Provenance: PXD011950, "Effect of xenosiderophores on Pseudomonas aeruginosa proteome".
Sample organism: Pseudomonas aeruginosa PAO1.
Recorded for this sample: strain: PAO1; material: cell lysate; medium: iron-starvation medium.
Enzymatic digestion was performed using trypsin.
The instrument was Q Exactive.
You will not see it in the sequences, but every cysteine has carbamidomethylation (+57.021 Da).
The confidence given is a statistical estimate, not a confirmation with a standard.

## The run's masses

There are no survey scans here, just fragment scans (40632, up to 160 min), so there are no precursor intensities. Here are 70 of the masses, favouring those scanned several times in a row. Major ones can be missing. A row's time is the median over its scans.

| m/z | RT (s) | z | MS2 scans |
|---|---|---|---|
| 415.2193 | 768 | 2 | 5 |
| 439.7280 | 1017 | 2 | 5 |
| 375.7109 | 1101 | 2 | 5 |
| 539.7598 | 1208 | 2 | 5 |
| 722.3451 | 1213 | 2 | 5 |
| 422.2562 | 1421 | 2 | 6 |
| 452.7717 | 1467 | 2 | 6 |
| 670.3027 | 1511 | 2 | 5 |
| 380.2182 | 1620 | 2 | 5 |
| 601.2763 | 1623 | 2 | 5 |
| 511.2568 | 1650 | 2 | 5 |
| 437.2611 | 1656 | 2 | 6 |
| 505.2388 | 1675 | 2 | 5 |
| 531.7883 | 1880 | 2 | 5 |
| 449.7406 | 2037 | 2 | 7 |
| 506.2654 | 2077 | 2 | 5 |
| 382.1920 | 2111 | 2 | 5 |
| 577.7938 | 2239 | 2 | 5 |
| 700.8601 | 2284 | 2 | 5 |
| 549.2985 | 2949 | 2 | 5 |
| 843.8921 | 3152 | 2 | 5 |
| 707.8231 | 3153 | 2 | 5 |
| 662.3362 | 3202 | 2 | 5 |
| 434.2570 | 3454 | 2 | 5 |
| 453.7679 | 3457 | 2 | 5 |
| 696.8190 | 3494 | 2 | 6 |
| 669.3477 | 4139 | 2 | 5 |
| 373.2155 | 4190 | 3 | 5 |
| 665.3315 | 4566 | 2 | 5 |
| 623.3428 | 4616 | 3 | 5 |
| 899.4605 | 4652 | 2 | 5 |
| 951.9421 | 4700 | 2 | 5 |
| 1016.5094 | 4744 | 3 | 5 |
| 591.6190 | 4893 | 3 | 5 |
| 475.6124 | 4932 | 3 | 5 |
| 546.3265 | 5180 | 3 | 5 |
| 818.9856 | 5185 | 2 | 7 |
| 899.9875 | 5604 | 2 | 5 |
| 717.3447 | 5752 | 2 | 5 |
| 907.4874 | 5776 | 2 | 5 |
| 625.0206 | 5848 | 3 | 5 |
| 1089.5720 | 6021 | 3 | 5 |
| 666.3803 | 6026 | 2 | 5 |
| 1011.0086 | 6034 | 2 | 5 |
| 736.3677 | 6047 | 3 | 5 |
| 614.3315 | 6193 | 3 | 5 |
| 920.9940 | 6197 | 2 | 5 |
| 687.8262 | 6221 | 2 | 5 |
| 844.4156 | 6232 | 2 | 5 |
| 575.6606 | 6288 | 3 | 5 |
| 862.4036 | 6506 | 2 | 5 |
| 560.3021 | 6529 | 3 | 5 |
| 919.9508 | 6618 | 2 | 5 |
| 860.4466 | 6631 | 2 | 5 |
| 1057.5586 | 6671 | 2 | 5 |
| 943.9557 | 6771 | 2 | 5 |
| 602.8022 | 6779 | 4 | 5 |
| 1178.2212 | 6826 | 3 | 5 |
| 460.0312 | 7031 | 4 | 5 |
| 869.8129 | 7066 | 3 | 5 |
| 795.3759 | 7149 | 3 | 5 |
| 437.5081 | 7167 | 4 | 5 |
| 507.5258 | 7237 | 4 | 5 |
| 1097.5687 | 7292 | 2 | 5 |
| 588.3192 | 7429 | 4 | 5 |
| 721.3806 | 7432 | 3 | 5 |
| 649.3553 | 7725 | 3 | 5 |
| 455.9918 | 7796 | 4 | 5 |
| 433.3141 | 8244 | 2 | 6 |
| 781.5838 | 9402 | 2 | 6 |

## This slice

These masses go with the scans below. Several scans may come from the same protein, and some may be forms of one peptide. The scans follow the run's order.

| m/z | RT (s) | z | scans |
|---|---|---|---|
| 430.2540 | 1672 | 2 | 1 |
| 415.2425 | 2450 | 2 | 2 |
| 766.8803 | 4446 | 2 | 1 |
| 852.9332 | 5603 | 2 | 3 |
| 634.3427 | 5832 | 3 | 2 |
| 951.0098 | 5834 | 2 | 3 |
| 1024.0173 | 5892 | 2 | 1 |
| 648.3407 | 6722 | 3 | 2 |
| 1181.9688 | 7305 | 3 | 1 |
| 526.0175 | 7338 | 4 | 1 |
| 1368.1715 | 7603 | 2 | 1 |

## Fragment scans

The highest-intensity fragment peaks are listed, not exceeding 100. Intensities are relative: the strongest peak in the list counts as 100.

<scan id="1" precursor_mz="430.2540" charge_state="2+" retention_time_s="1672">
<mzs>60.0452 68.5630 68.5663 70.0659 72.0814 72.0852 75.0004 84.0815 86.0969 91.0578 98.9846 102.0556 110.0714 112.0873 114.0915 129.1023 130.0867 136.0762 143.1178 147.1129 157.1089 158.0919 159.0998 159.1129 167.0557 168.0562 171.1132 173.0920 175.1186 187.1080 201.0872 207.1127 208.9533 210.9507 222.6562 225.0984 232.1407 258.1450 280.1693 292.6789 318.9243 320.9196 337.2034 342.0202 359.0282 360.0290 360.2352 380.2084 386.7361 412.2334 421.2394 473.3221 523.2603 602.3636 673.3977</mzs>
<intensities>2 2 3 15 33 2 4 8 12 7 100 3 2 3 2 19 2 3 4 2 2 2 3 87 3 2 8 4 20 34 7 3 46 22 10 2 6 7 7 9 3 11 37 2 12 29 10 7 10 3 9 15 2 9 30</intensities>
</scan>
Fragment assignments: 175.1186 y(1) +R; 232.1407 y(2) +G; 360.2352 y(3) +K; 473.3221 y(4) +L; 602.3636 y(5) +E; 673.3977 y(6) +A; 337.2034 y(6)^2; 386.7361 y(7)^2 +V; 187.1080 b(2) +SV; 258.1450 b(3) +A; 157.1089 y(1)-H2O; 158.0919 y(1)-NH3; 292.6789 y(5)-H2O^2; 60.0452 a(1); 159.1129 a(2); 143.1178 internal VA-CO; 171.1132 internal VA; 173.0920 internal AE-CO; 201.0872 internal AE; 72.0814 imm. V; 84.0815 imm. K-NH3; 86.0969 imm. L/I; 102.0556 imm. E; 112.0873 imm. R-NH3
Leading candidate: SVAELKGR
Estimated probability: 99%
Source protein: Putative aliphatic sulfonates-binding protein (PA3445, Q9HYG1)

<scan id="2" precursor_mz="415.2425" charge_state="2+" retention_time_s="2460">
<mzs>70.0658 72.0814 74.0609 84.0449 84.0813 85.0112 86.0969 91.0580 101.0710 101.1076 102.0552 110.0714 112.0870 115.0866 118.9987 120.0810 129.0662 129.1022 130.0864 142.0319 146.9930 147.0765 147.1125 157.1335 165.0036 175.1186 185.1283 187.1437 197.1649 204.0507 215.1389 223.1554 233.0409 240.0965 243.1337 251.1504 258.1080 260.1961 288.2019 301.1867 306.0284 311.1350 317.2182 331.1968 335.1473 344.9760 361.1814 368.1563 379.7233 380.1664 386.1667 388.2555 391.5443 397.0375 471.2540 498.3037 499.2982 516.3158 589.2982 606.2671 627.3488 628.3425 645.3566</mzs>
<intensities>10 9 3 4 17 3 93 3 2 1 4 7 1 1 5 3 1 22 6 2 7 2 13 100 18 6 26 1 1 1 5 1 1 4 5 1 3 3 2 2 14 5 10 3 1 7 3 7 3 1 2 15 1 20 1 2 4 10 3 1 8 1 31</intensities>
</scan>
Fragment assignments: 147.1125 y(1) +K; 260.1961 y(2) +L; 317.2182 y(3) +G; 388.2555 y(4) +A; 516.3158 y(5) +Q; 645.3566 y(6) +E; 379.7233 y(7)^2 +L; 185.1283 b(2) +AL; 129.1022 y(1)-H2O; 130.0864 y(1)-NH3; 627.3488 y(6)-H2O; 157.1335 a(2); 129.0662 internal AG; 215.1389 internal LE-CO; 240.0965 internal EQ-H2O; 243.1337 internal LE; 258.1080 internal EQ; 386.1667 internal EQAG; 84.0449 imm. E-H2O; 84.0813 imm. K-NH3; 86.0969 imm. L/I; 101.0710 imm. Q; 101.1076 imm. K; 102.0552 imm. E
Leading candidate: ALEQAGLK
Estimated probability: 99%
Source protein: Putative aliphatic sulfonates-binding protein (PA3445, Q9HYG1)

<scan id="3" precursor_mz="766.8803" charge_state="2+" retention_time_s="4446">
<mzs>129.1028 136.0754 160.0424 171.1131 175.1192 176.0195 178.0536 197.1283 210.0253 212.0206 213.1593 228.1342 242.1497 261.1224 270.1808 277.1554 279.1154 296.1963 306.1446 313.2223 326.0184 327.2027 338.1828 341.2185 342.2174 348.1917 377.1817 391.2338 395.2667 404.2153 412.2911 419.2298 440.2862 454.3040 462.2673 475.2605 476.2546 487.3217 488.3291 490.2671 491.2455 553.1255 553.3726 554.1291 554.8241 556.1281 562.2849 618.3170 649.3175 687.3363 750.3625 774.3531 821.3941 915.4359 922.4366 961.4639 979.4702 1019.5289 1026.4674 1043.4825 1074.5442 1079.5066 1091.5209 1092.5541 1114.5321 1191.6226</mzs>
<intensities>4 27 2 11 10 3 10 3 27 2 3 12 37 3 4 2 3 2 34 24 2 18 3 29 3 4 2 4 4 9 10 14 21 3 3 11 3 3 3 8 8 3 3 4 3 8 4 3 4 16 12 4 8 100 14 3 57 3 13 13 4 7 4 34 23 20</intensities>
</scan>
Fragment assignments: 175.1192 y(1) +R; 475.2605 y(4) +ATQ; 687.3363 y(6) +PD; 915.4359 y(8) +PM; 1043.4825 y(9) +Q; 1114.5321 y(10) +A; 306.1446 b(3) +AAY; 419.2298 b(4) +L; 490.2671 b(5) +A; 618.3170 b(6) +Q; 1026.4674 y(9)-NH3; 391.2338 a(4); 348.1917 internal AYL; 136.0754 imm. Y
Leading candidate: AAYLAQPMPDATQR
Estimated probability: 99%
Source protein: coniferyl-aldehyde dehydrogenase (DT376_05515, A0A367MEL9)
Probable co-eluting peptide: LGAVVIGTATSASGAEK (2+), giving 171.1131 b(2); 242.1497 b(3); 341.2185 b(4); 404.2153 y(4); 440.2862 b(5); 491.2455 y(5); 553.3726 b(6); 562.2849 y(6); 649.3175 y(7); 750.3625 y(8); 821.3941 y(9); 979.4702 y(11); 1092.5541 y(12); 1191.6226 y(13)

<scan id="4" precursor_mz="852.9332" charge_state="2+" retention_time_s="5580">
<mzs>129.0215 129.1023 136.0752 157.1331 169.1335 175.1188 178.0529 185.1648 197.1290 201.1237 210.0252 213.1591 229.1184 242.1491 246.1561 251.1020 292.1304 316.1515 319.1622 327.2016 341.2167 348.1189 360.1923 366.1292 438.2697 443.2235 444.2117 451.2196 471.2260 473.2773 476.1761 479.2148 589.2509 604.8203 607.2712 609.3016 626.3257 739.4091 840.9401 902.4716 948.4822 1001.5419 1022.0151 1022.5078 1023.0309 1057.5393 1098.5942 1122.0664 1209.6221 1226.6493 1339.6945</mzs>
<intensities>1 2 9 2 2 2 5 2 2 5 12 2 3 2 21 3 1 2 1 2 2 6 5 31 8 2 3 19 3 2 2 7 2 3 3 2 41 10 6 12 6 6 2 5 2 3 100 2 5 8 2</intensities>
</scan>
Fragment assignments: 175.1188 y(1) +R; 246.1561 y(2) +A; 626.3257 y(6); 739.4091 y(7) +L; 902.4716 y(8) +Y; 1001.5419 y(9) +V; 1098.5942 y(10) +P; 1226.6493 y(11) +Q; 251.1020 b(2) +YS; 366.1292 b(3) +D; 479.2148 b(4) +I; 607.2712 b(5) +Q; 609.3016 y(6)-NH3; 443.2235 y(8)-NH3^2; 1209.6221 y(11)-NH3; 604.8203 y(11)-H2O^2; 348.1189 b(3)-H2O; 451.2196 a(4); 169.1335 internal PV-CO; 197.1290 internal PV; 201.1237 internal DI-CO; 229.1184 internal DI; 242.1491 internal IQ; 316.1515 internal SDI; 360.1923 internal PVY; 438.2697 internal IQPV; 444.2117 internal SDIQ; 473.2773 internal PVYL; 136.0752 imm. Y
Leading candidate: YSDIQPVYLPPADAR
Estimated probability: 99%
Source protein: Putative aliphatic sulfonates-binding protein (PA3445, Q9HYG1)

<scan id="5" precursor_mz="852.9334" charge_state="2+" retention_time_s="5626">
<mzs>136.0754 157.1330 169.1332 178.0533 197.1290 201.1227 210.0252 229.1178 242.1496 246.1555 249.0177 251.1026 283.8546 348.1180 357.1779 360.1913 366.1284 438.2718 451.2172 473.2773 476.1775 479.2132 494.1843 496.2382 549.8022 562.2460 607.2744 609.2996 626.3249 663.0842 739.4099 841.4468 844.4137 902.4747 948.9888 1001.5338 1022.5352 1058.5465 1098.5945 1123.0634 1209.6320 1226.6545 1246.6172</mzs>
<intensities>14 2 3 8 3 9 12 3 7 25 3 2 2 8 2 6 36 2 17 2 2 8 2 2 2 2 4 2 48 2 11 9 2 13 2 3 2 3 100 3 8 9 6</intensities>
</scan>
The same precursor as scan 4. The peaks in common include scan 4's b(5), y(2), y(6), y(7), y(8), y(9), y(10) and y(11).
Fragment assignments: 246.1555 y(2) +AR; 626.3249 y(6); 739.4099 y(7) +L; 902.4747 y(8) +Y; 1001.5338 y(9) +V; 1098.5945 y(10) +P; 549.8022 y(10)^2; 1226.6545 y(11) +Q; 251.1026 b(2) +YS; 366.1284 b(3) +D; 479.2132 b(4) +I; 607.2744 b(5) +Q; 609.2996 y(6)-NH3; 1209.6320 y(11)-NH3; 348.1180 b(3)-H2O; 451.2172 a(4); 844.4137 parent-NH3^2; 169.1332 internal PV-CO; 197.1290 internal PV; 201.1227 internal DI-CO; 229.1178 internal DI; 242.1496 internal IQ; 357.1779 internal DIQ; 360.1913 internal PVY; 438.2718 internal IQPV; 473.2773 internal PVYL; 136.0754 imm. Y
Leading candidate: YSDIQPVYLPPADAR
Estimated probability: 99%
Source protein: Putative aliphatic sulfonates-binding protein (PA3445, Q9HYG1)

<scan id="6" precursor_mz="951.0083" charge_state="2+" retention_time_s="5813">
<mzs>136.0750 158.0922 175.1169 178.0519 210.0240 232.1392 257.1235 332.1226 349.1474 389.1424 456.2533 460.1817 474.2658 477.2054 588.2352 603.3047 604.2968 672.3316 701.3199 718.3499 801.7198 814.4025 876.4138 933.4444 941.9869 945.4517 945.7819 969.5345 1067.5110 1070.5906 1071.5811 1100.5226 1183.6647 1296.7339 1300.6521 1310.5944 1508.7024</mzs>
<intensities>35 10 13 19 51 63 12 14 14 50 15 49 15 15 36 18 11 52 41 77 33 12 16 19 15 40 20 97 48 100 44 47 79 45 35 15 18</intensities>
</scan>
Fragment assignments: 474.2658 y(4); 603.3047 y(5) +E; 969.5345 y(9); 1070.5906 y(10) +T; 1183.6647 y(11) +I; 1296.7339 y(12) +L; 349.1474 b(3) +QGY; 477.2054 b(5) +GA; 718.3499 b(7) +QL; 456.2533 y(4)-H2O; 332.1226 b(3)-NH3; 389.1424 b(4)-NH3; 460.1817 b(5)-NH3; 588.2352 b(6)-NH3; 701.3199 b(7)-NH3; 814.4025 b(8)-NH3; 158.0922 a(2); 941.9869 parent-H2O^2; 257.1235 internal QQ; 136.0750 imm. Y
Leading candidate: QGYGAQLITPAVVEAQQK
Estimated probability: 90%
Source protein: Putative aliphatic sulfonates-binding protein (PA3445, Q9HYG1)

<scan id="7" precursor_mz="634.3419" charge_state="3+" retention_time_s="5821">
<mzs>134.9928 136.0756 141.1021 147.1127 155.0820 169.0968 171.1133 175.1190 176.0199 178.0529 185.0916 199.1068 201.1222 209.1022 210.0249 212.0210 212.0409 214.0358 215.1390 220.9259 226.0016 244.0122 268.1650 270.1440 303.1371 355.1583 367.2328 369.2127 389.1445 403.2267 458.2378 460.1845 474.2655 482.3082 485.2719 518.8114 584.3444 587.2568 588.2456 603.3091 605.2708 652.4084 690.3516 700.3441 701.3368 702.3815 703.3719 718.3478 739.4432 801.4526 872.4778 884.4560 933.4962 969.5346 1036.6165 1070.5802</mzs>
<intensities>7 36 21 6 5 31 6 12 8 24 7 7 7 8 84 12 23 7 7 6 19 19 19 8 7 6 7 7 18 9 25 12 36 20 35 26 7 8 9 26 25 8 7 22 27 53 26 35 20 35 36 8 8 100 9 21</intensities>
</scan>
Same neutral mass as scan 6, at another charge and at about the same time. The peaks in common include that scan's b(7), y(4), y(5), y(9) and y(10).
Fragment assignments: 147.1127 y(1) +K; 403.2267 y(3) +QQ; 474.2655 y(4) +A; 603.3091 y(5) +E; 702.3815 y(6) +V; 801.4526 y(7) +V; 872.4778 y(8) +A; 969.5346 y(9) +P; 485.2719 y(9)^2; 1070.5802 y(10) +T; 605.2708 b(6); 718.3478 b(7) +L; 389.1445 b(4)-NH3; 460.1845 b(5)-NH3; 587.2568 b(6)-H2O; 588.2456 b(6)-NH3; 700.3441 b(7)-H2O; 701.3368 b(7)-NH3; 690.3516 a(7); 141.1021 internal PA-CO; 169.0968 internal PA; 171.1133 internal AV; 199.1068 internal TP; 215.1390 internal IT; 268.1650 internal PAV; 270.1440 internal TPA; 367.2328 internal PAVV; 369.2127 internal TPAV; 136.0756 imm. Y
Leading candidate: QGYGAQLITPAVVEAQQK
Estimated probability: 99%
Source protein: Putative aliphatic sulfonates-binding protein (PA3445, Q9HYG1)

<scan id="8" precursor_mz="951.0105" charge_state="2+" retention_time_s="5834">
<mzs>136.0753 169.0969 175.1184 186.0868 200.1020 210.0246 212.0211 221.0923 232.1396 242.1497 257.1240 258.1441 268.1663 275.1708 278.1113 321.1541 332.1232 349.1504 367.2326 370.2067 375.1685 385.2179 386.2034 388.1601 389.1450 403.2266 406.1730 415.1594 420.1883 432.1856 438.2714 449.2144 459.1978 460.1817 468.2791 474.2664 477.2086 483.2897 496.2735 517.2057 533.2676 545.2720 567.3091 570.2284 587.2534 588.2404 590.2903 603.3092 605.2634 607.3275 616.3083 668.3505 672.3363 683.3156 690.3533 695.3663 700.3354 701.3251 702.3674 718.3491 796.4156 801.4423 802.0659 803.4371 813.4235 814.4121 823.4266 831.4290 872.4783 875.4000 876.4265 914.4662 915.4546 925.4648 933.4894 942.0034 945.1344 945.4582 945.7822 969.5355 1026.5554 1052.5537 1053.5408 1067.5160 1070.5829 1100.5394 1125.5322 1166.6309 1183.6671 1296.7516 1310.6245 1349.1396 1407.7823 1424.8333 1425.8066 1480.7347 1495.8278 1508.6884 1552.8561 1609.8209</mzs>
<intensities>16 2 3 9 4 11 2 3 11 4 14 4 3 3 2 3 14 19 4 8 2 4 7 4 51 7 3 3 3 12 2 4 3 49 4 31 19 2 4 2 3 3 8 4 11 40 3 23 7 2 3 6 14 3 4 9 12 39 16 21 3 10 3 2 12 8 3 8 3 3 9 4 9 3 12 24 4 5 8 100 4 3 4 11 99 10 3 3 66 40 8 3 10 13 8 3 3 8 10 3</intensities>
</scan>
The same neutral mass as scan 7, at another charge and at about the same time. The peaks in common include scan 7's b(7), y(3), y(4), y(5), y(7), y(8), y(9) and y(10).
Fragment assignments: 275.1708 y(2) +QK; 403.2266 y(3) +Q; 474.2664 y(4) +A; 603.3092 y(5) +E; 801.4423 y(7) +VV; 872.4783 y(8) +A; 969.5355 y(9) +P; 1070.5829 y(10) +T; 1183.6671 y(11) +I; 1296.7516 y(12) +L; 1495.8278 y(14) +AQ; 1552.8561 y(15) +G; 186.0868 b(2) +QG; 349.1504 b(3) +Y; 406.1730 b(4) +G; 477.2086 b(5) +A; 605.2634 b(6) +Q; 718.3491 b(7) +L; 831.4290 b(8) +I; 258.1441 y(2)-NH3; 385.2179 y(3)-H2O; 386.2034 y(3)-NH3; 1166.6309 y(11)-NH3; 1407.7823 y(13)-NH3; 332.1232 b(3)-NH3; 388.1601 b(4)-H2O; 389.1450 b(4)-NH3; 459.1978 b(5)-H2O; 460.1817 b(5)-NH3; 587.2534 b(6)-H2O; 588.2404 b(6)-NH3; 700.3354 b(7)-H2O; 701.3251 b(7)-NH3; 813.4235 b(8)-H2O; 814.4121 b(8)-NH3; 914.4662 b(9)-H2O; 915.4546 b(9)-NH3; 1609.8209 b(16)-NH3; 321.1541 a(3); 449.2144 a(5); 690.3533 a(7); 803.4371 a(8); 942.0034 parent-H2O^2; 169.0969 internal PA; 200.1020 internal AQ; 221.0923 internal GY; 242.1497 internal QL; 257.1240 internal QQ; 268.1663 internal PAV; 278.1113 internal GYG; 367.2326 internal PAVV; 370.2067 internal GAQL; 420.1883 internal YGAQ; 496.2735 internal PAVVE; 567.3091 internal PAVVEA; 136.0753 imm. Y
Leading candidate: QGYGAQLITPAVVEAQQK
Estimated probability: 99%
Source protein: Putative aliphatic sulfonates-binding protein (PA3445, Q9HYG1)

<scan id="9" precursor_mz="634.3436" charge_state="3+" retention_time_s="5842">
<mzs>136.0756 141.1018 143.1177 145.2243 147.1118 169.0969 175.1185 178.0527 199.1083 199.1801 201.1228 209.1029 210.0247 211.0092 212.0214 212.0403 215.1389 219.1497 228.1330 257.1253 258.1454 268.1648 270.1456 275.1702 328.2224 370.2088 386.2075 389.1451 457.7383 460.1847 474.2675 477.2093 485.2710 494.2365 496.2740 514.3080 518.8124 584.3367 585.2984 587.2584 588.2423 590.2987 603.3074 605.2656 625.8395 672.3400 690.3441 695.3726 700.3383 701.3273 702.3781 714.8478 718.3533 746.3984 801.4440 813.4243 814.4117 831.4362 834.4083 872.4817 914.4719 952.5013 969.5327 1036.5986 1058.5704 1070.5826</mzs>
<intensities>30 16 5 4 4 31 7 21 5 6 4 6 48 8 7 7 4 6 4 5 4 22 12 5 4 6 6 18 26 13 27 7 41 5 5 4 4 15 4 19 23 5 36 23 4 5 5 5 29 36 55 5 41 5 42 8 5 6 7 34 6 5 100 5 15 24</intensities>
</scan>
The same neutral mass as scan 8, in a different charge state and at about the same time. Shared peaks include scan 8's b(8), y(2), y(4), y(5), y(7), y(8), y(9) and y(10).
Fragment assignments: 147.1118 y(1) +K; 275.1702 y(2) +Q; 474.2675 y(4) +AQ; 603.3074 y(5) +E; 702.3781 y(6) +V; 801.4440 y(7) +V; 872.4817 y(8) +A; 969.5327 y(9) +P; 485.2710 y(9)^2; 1070.5826 y(10) +T; 477.2093 b(5); 605.2656 b(6) +Q; 718.3533 b(7) +L; 831.4362 b(8) +I; 258.1454 y(2)-NH3; 386.2075 y(3)-NH3; 585.2984 y(5)-H2O; 952.5013 y(9)-NH3; 389.1451 b(4)-NH3; 460.1847 b(5)-NH3; 587.2584 b(6)-H2O; 588.2423 b(6)-NH3; 700.3383 b(7)-H2O; 701.3273 b(7)-NH3; 813.4243 b(8)-H2O; 814.4117 b(8)-NH3; 914.4719 b(9)-H2O; 141.1018 internal PA-CO; 169.0969 internal PA; 199.1083 internal TP; 215.1389 internal IT; 257.1253 internal QQ; 268.1648 internal PAV; 270.1456 internal TPA; 328.2224 internal LIT; 370.2088 internal GAQL; 496.2740 internal PAVVE; 136.0756 imm. Y
Leading candidate: QGYGAQLITPAVVEAQQK
Estimated probability: 99%
Source protein: Putative aliphatic sulfonates-binding protein (PA3445, Q9HYG1)

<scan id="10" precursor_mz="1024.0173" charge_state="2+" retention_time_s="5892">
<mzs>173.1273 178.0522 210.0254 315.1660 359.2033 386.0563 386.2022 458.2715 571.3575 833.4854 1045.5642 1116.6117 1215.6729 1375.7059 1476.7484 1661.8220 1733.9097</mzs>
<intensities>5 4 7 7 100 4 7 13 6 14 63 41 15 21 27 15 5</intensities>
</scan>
Fragment assignments: 359.2033 y(3) +PSR; 458.2715 y(4) +V; 571.3575 y(5) +L; 833.4854 y(7) +YV; 1045.5642 y(9) +PD; 1116.6117 y(10) +A; 1215.6729 y(11) +V; 1375.7059 y(12) +C; 1476.7484 y(13) +T; 1661.8220 y(15) +GQ; 315.1660 b(3) +SLN; 386.2022 b(4) +A; 173.1273 a(2)
Leading candidate: SLNAGQTCVAPDYVLVPSR
Estimated probability: 99%
Source protein: coniferyl-aldehyde dehydrogenase (DT376_05515, A0A367MEL9)

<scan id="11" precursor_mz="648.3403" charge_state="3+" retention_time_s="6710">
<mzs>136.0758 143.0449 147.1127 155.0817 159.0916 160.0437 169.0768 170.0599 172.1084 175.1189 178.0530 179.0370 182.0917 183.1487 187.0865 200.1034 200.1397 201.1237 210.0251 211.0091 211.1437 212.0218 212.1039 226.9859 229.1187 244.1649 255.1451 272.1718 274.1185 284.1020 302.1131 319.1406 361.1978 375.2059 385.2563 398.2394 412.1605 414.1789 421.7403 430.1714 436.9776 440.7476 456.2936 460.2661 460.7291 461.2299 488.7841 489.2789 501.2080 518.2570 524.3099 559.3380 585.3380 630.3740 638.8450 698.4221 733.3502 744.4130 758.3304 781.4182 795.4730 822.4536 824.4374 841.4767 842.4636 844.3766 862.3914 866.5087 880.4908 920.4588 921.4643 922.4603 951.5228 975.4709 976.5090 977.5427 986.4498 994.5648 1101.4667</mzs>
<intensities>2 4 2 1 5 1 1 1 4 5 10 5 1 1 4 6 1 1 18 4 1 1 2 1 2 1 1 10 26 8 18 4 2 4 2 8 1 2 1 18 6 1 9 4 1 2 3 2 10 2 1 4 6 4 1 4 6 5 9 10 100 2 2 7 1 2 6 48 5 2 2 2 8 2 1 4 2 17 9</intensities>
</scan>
Fragment assignments: no assignments
Leading candidate: not identified

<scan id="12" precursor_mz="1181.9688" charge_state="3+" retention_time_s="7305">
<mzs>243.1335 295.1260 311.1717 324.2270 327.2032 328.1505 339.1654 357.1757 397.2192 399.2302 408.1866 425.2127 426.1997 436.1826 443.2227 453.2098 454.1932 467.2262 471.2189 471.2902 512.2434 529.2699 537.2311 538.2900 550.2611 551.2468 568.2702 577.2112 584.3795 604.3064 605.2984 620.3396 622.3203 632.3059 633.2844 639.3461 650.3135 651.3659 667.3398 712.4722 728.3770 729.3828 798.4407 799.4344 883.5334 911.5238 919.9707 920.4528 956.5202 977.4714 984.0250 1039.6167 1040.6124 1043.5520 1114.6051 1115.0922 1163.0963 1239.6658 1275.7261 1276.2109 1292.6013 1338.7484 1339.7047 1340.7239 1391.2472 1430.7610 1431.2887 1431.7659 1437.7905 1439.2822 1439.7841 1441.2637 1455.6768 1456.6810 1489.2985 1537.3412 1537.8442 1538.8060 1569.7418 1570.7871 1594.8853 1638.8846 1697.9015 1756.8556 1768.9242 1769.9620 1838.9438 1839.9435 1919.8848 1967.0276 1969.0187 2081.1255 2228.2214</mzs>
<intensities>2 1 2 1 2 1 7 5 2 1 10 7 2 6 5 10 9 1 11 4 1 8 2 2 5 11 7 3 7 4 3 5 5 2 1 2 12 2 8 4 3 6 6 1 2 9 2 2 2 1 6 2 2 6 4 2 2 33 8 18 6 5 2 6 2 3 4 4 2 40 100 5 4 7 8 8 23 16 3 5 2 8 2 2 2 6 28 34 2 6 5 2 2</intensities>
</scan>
Fragment assignments: 529.2699 y(4); 729.3828 y(6) +SL; 956.5202 y(9) +GGL; 1043.5520 y(10) +S; 1239.6658 y(12) +PV; 620.3396 y(12)^2; 1338.7484 y(13) +V; 1437.7905 y(14) +V; 799.4344 y(15)^2 +C; 1838.9438 y(18) +PGS; 919.9707 y(18)^2; 1967.0276 y(19) +K; 984.0250 y(19)^2; 1275.7261 y(24)^2; 1439.2822 y(27)^2 +PTE; 1537.3412 y(29)^2 +PV; 243.1335 b(2) +EL; 357.1757 b(3) +N; 471.2189 b(4) +N; 568.2702 b(5) +P; 667.3398 b(6) +V; 512.2434 y(4)-NH3; 1430.7610 y(27)-NH3^2; 339.1654 b(3)-H2O; 453.2098 b(4)-H2O; 454.1932 b(4)-NH3; 550.2611 b(5)-H2O; 551.2468 b(5)-NH3; 650.3135 b(6)-NH3; 977.4714 b(9)-NH3; 443.2227 a(4); 639.3461 a(6); 311.1717 internal NPV; 324.2270 internal PLL; 328.1505 internal PTE; 425.2127 internal NNPV; 538.2900 internal PTEPL; 584.3795 internal PLLFI; 651.3659 internal PTEPLL; 712.4722 internal PLLFIK; 1439.7841 y(27)^2 iso1; 1537.8442 y(29)^2 iso1; 1839.9435 y(18) iso1
Leading candidate: ELNNPVPTEPLLFIKPGSCVVPVSGGLSLPQER
Estimated probability: 99%
Source protein: Fumarylacetoacetase-like C-terminal domain-containing protein (PA0318, Q9I6H3)

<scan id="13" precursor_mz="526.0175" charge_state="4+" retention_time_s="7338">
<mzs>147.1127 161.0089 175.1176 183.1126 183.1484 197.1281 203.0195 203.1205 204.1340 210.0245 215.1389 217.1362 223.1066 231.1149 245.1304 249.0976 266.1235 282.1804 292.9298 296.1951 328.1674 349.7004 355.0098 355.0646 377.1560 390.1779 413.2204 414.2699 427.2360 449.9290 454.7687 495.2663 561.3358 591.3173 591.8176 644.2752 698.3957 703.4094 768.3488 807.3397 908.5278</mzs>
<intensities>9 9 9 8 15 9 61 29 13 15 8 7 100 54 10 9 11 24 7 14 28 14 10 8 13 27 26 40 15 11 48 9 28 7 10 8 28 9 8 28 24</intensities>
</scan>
Fragment assignments: 147.1127 y(1) +K; 204.1340 y(2) +G; 414.2699 y(4) +PL; 561.3358 y(5) +F; 698.3957 y(6) +H; 349.7004 y(6)^2; 908.5278 y(8) +PI; 454.7687 y(8)^2; 591.3173 y(11)^2 +DGT; 644.2752 b(5); 807.3397 b(6) +Y; 223.1066 a(2); 266.1235 internal QH; 495.2663 internal PIHF; 591.8176 y(11)^2 iso1
Leading candidate: SYQHQYIDGTPIHFPLGK
Estimated probability: 99%
Source protein: Fumarylacetoacetase-like C-terminal domain-containing protein (PA0318, Q9I6H3)

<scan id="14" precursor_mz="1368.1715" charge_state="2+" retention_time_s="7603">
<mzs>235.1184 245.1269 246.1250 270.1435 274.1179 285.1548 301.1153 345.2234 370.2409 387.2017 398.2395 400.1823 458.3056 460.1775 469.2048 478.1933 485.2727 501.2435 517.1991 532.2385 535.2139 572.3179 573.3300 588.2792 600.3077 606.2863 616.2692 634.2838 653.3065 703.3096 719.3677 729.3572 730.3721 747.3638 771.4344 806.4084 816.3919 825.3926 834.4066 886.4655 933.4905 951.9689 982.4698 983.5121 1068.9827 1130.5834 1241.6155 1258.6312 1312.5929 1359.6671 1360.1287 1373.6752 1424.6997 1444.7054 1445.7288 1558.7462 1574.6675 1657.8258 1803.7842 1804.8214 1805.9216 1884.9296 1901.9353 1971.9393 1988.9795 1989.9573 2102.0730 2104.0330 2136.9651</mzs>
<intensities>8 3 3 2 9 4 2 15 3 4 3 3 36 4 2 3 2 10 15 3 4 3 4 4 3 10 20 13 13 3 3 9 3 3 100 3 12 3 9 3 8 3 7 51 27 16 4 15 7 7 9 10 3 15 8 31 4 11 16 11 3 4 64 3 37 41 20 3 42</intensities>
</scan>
Fragment assignments: 345.2234 y(3) +GIR; 458.3056 y(4) +I; 573.3300 y(5) +D; 771.4344 y(7) +PT; 886.4655 y(8) +D; 983.5121 y(9) +P; 1130.5834 y(10) +F; 1258.6312 y(11) +Q; 1373.6752 y(12) +D; 1444.7054 y(13) +A; 1558.7462 y(14) +N; 1657.8258 y(15) +V; 1901.9353 y(17) +PF; 1988.9795 y(18) +S; 2102.0730 y(19) +L; 478.1933 b(5); 535.2139 b(6) +G; 634.2838 b(7) +V; 747.3638 b(8) +L; 834.4066 b(9) +S; 1241.6155 y(11)-NH3; 1884.9296 y(17)-NH3; 1971.9393 y(18)-NH3; 460.1775 b(5)-H2O; 517.1991 b(6)-H2O; 616.2692 b(7)-H2O; 729.3572 b(8)-H2O; 816.3919 b(9)-H2O; 606.2863 a(7); 719.3677 a(8); 806.4084 a(9); 1359.6671 parent-NH3^2; 245.1269 internal PF; 285.1548 internal VNA; 301.1153 internal NAD; 400.1823 internal VNAD
Leading candidate: SFDGAGVLSPFVNADQFPDPTDIGIR
Estimated probability: 99%
Source protein: Fumarylacetoacetase-like C-terminal domain-containing protein (PA0318, Q9I6H3)

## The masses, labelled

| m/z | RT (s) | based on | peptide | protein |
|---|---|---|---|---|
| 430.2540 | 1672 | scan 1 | SVAELKGR | Putative aliphatic sulfonates-binding protein (Q9HYG1) |
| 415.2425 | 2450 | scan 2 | ALEQAGLK | Putative aliphatic sulfonates-binding protein (Q9HYG1) |
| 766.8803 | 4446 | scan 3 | AAYLAQPMPDATQR | coniferyl-aldehyde dehydrogenase (A0A367MEL9) |
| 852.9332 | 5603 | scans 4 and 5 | YSDIQPVYLPPADAR | Putative aliphatic sulfonates-binding protein (Q9HYG1) |
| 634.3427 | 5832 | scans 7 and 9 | QGYGAQLITPAVVEAQQK | Putative aliphatic sulfonates-binding protein (Q9HYG1) |
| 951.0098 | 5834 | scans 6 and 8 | QGYGAQLITPAVVEAQQK | Putative aliphatic sulfonates-binding protein (Q9HYG1) |
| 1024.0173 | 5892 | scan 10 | SLNAGQTCVAPDYVLVPSR | coniferyl-aldehyde dehydrogenase (A0A367MEL9) |
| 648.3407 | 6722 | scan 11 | unknown | - |
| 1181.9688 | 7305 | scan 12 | ELNNPVPTEPLLFIKPGSCVVPVSGGLSLPQER | Fumarylacetoacetase-like C-terminal domain-containing protein (Q9I6H3) |
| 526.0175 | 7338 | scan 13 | SYQHQYIDGTPIHFPLGK | Fumarylacetoacetase-like C-terminal domain-containing protein (Q9I6H3) |
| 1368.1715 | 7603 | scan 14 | SFDGAGVLSPFVNADQFPDPTDIGIR | Fumarylacetoacetase-like C-terminal domain-containing protein (Q9I6H3) |

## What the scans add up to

- Scans 1, 2, 4, 5, 6, 7, 8 and 9: 4 peptides of Putative aliphatic sulfonates-binding protein (PA3445, Q9HYG1). These scans cover residues 127-134, 151-173 and 273-290 of its 323 residues.
- Scans 3 and 10: 2 peptides of coniferyl-aldehyde dehydrogenase (DT376_05515, A0A367MEL9). These scans cover residues 27-40 and 252-270 of its 952 residues.
- Scans 12, 13 and 14: 3 peptides of Fumarylacetoacetase-like C-terminal domain-containing protein (PA0318, Q9I6H3). These scans cover residues 2-19, 33-65 and 125-150 of its 221 residues.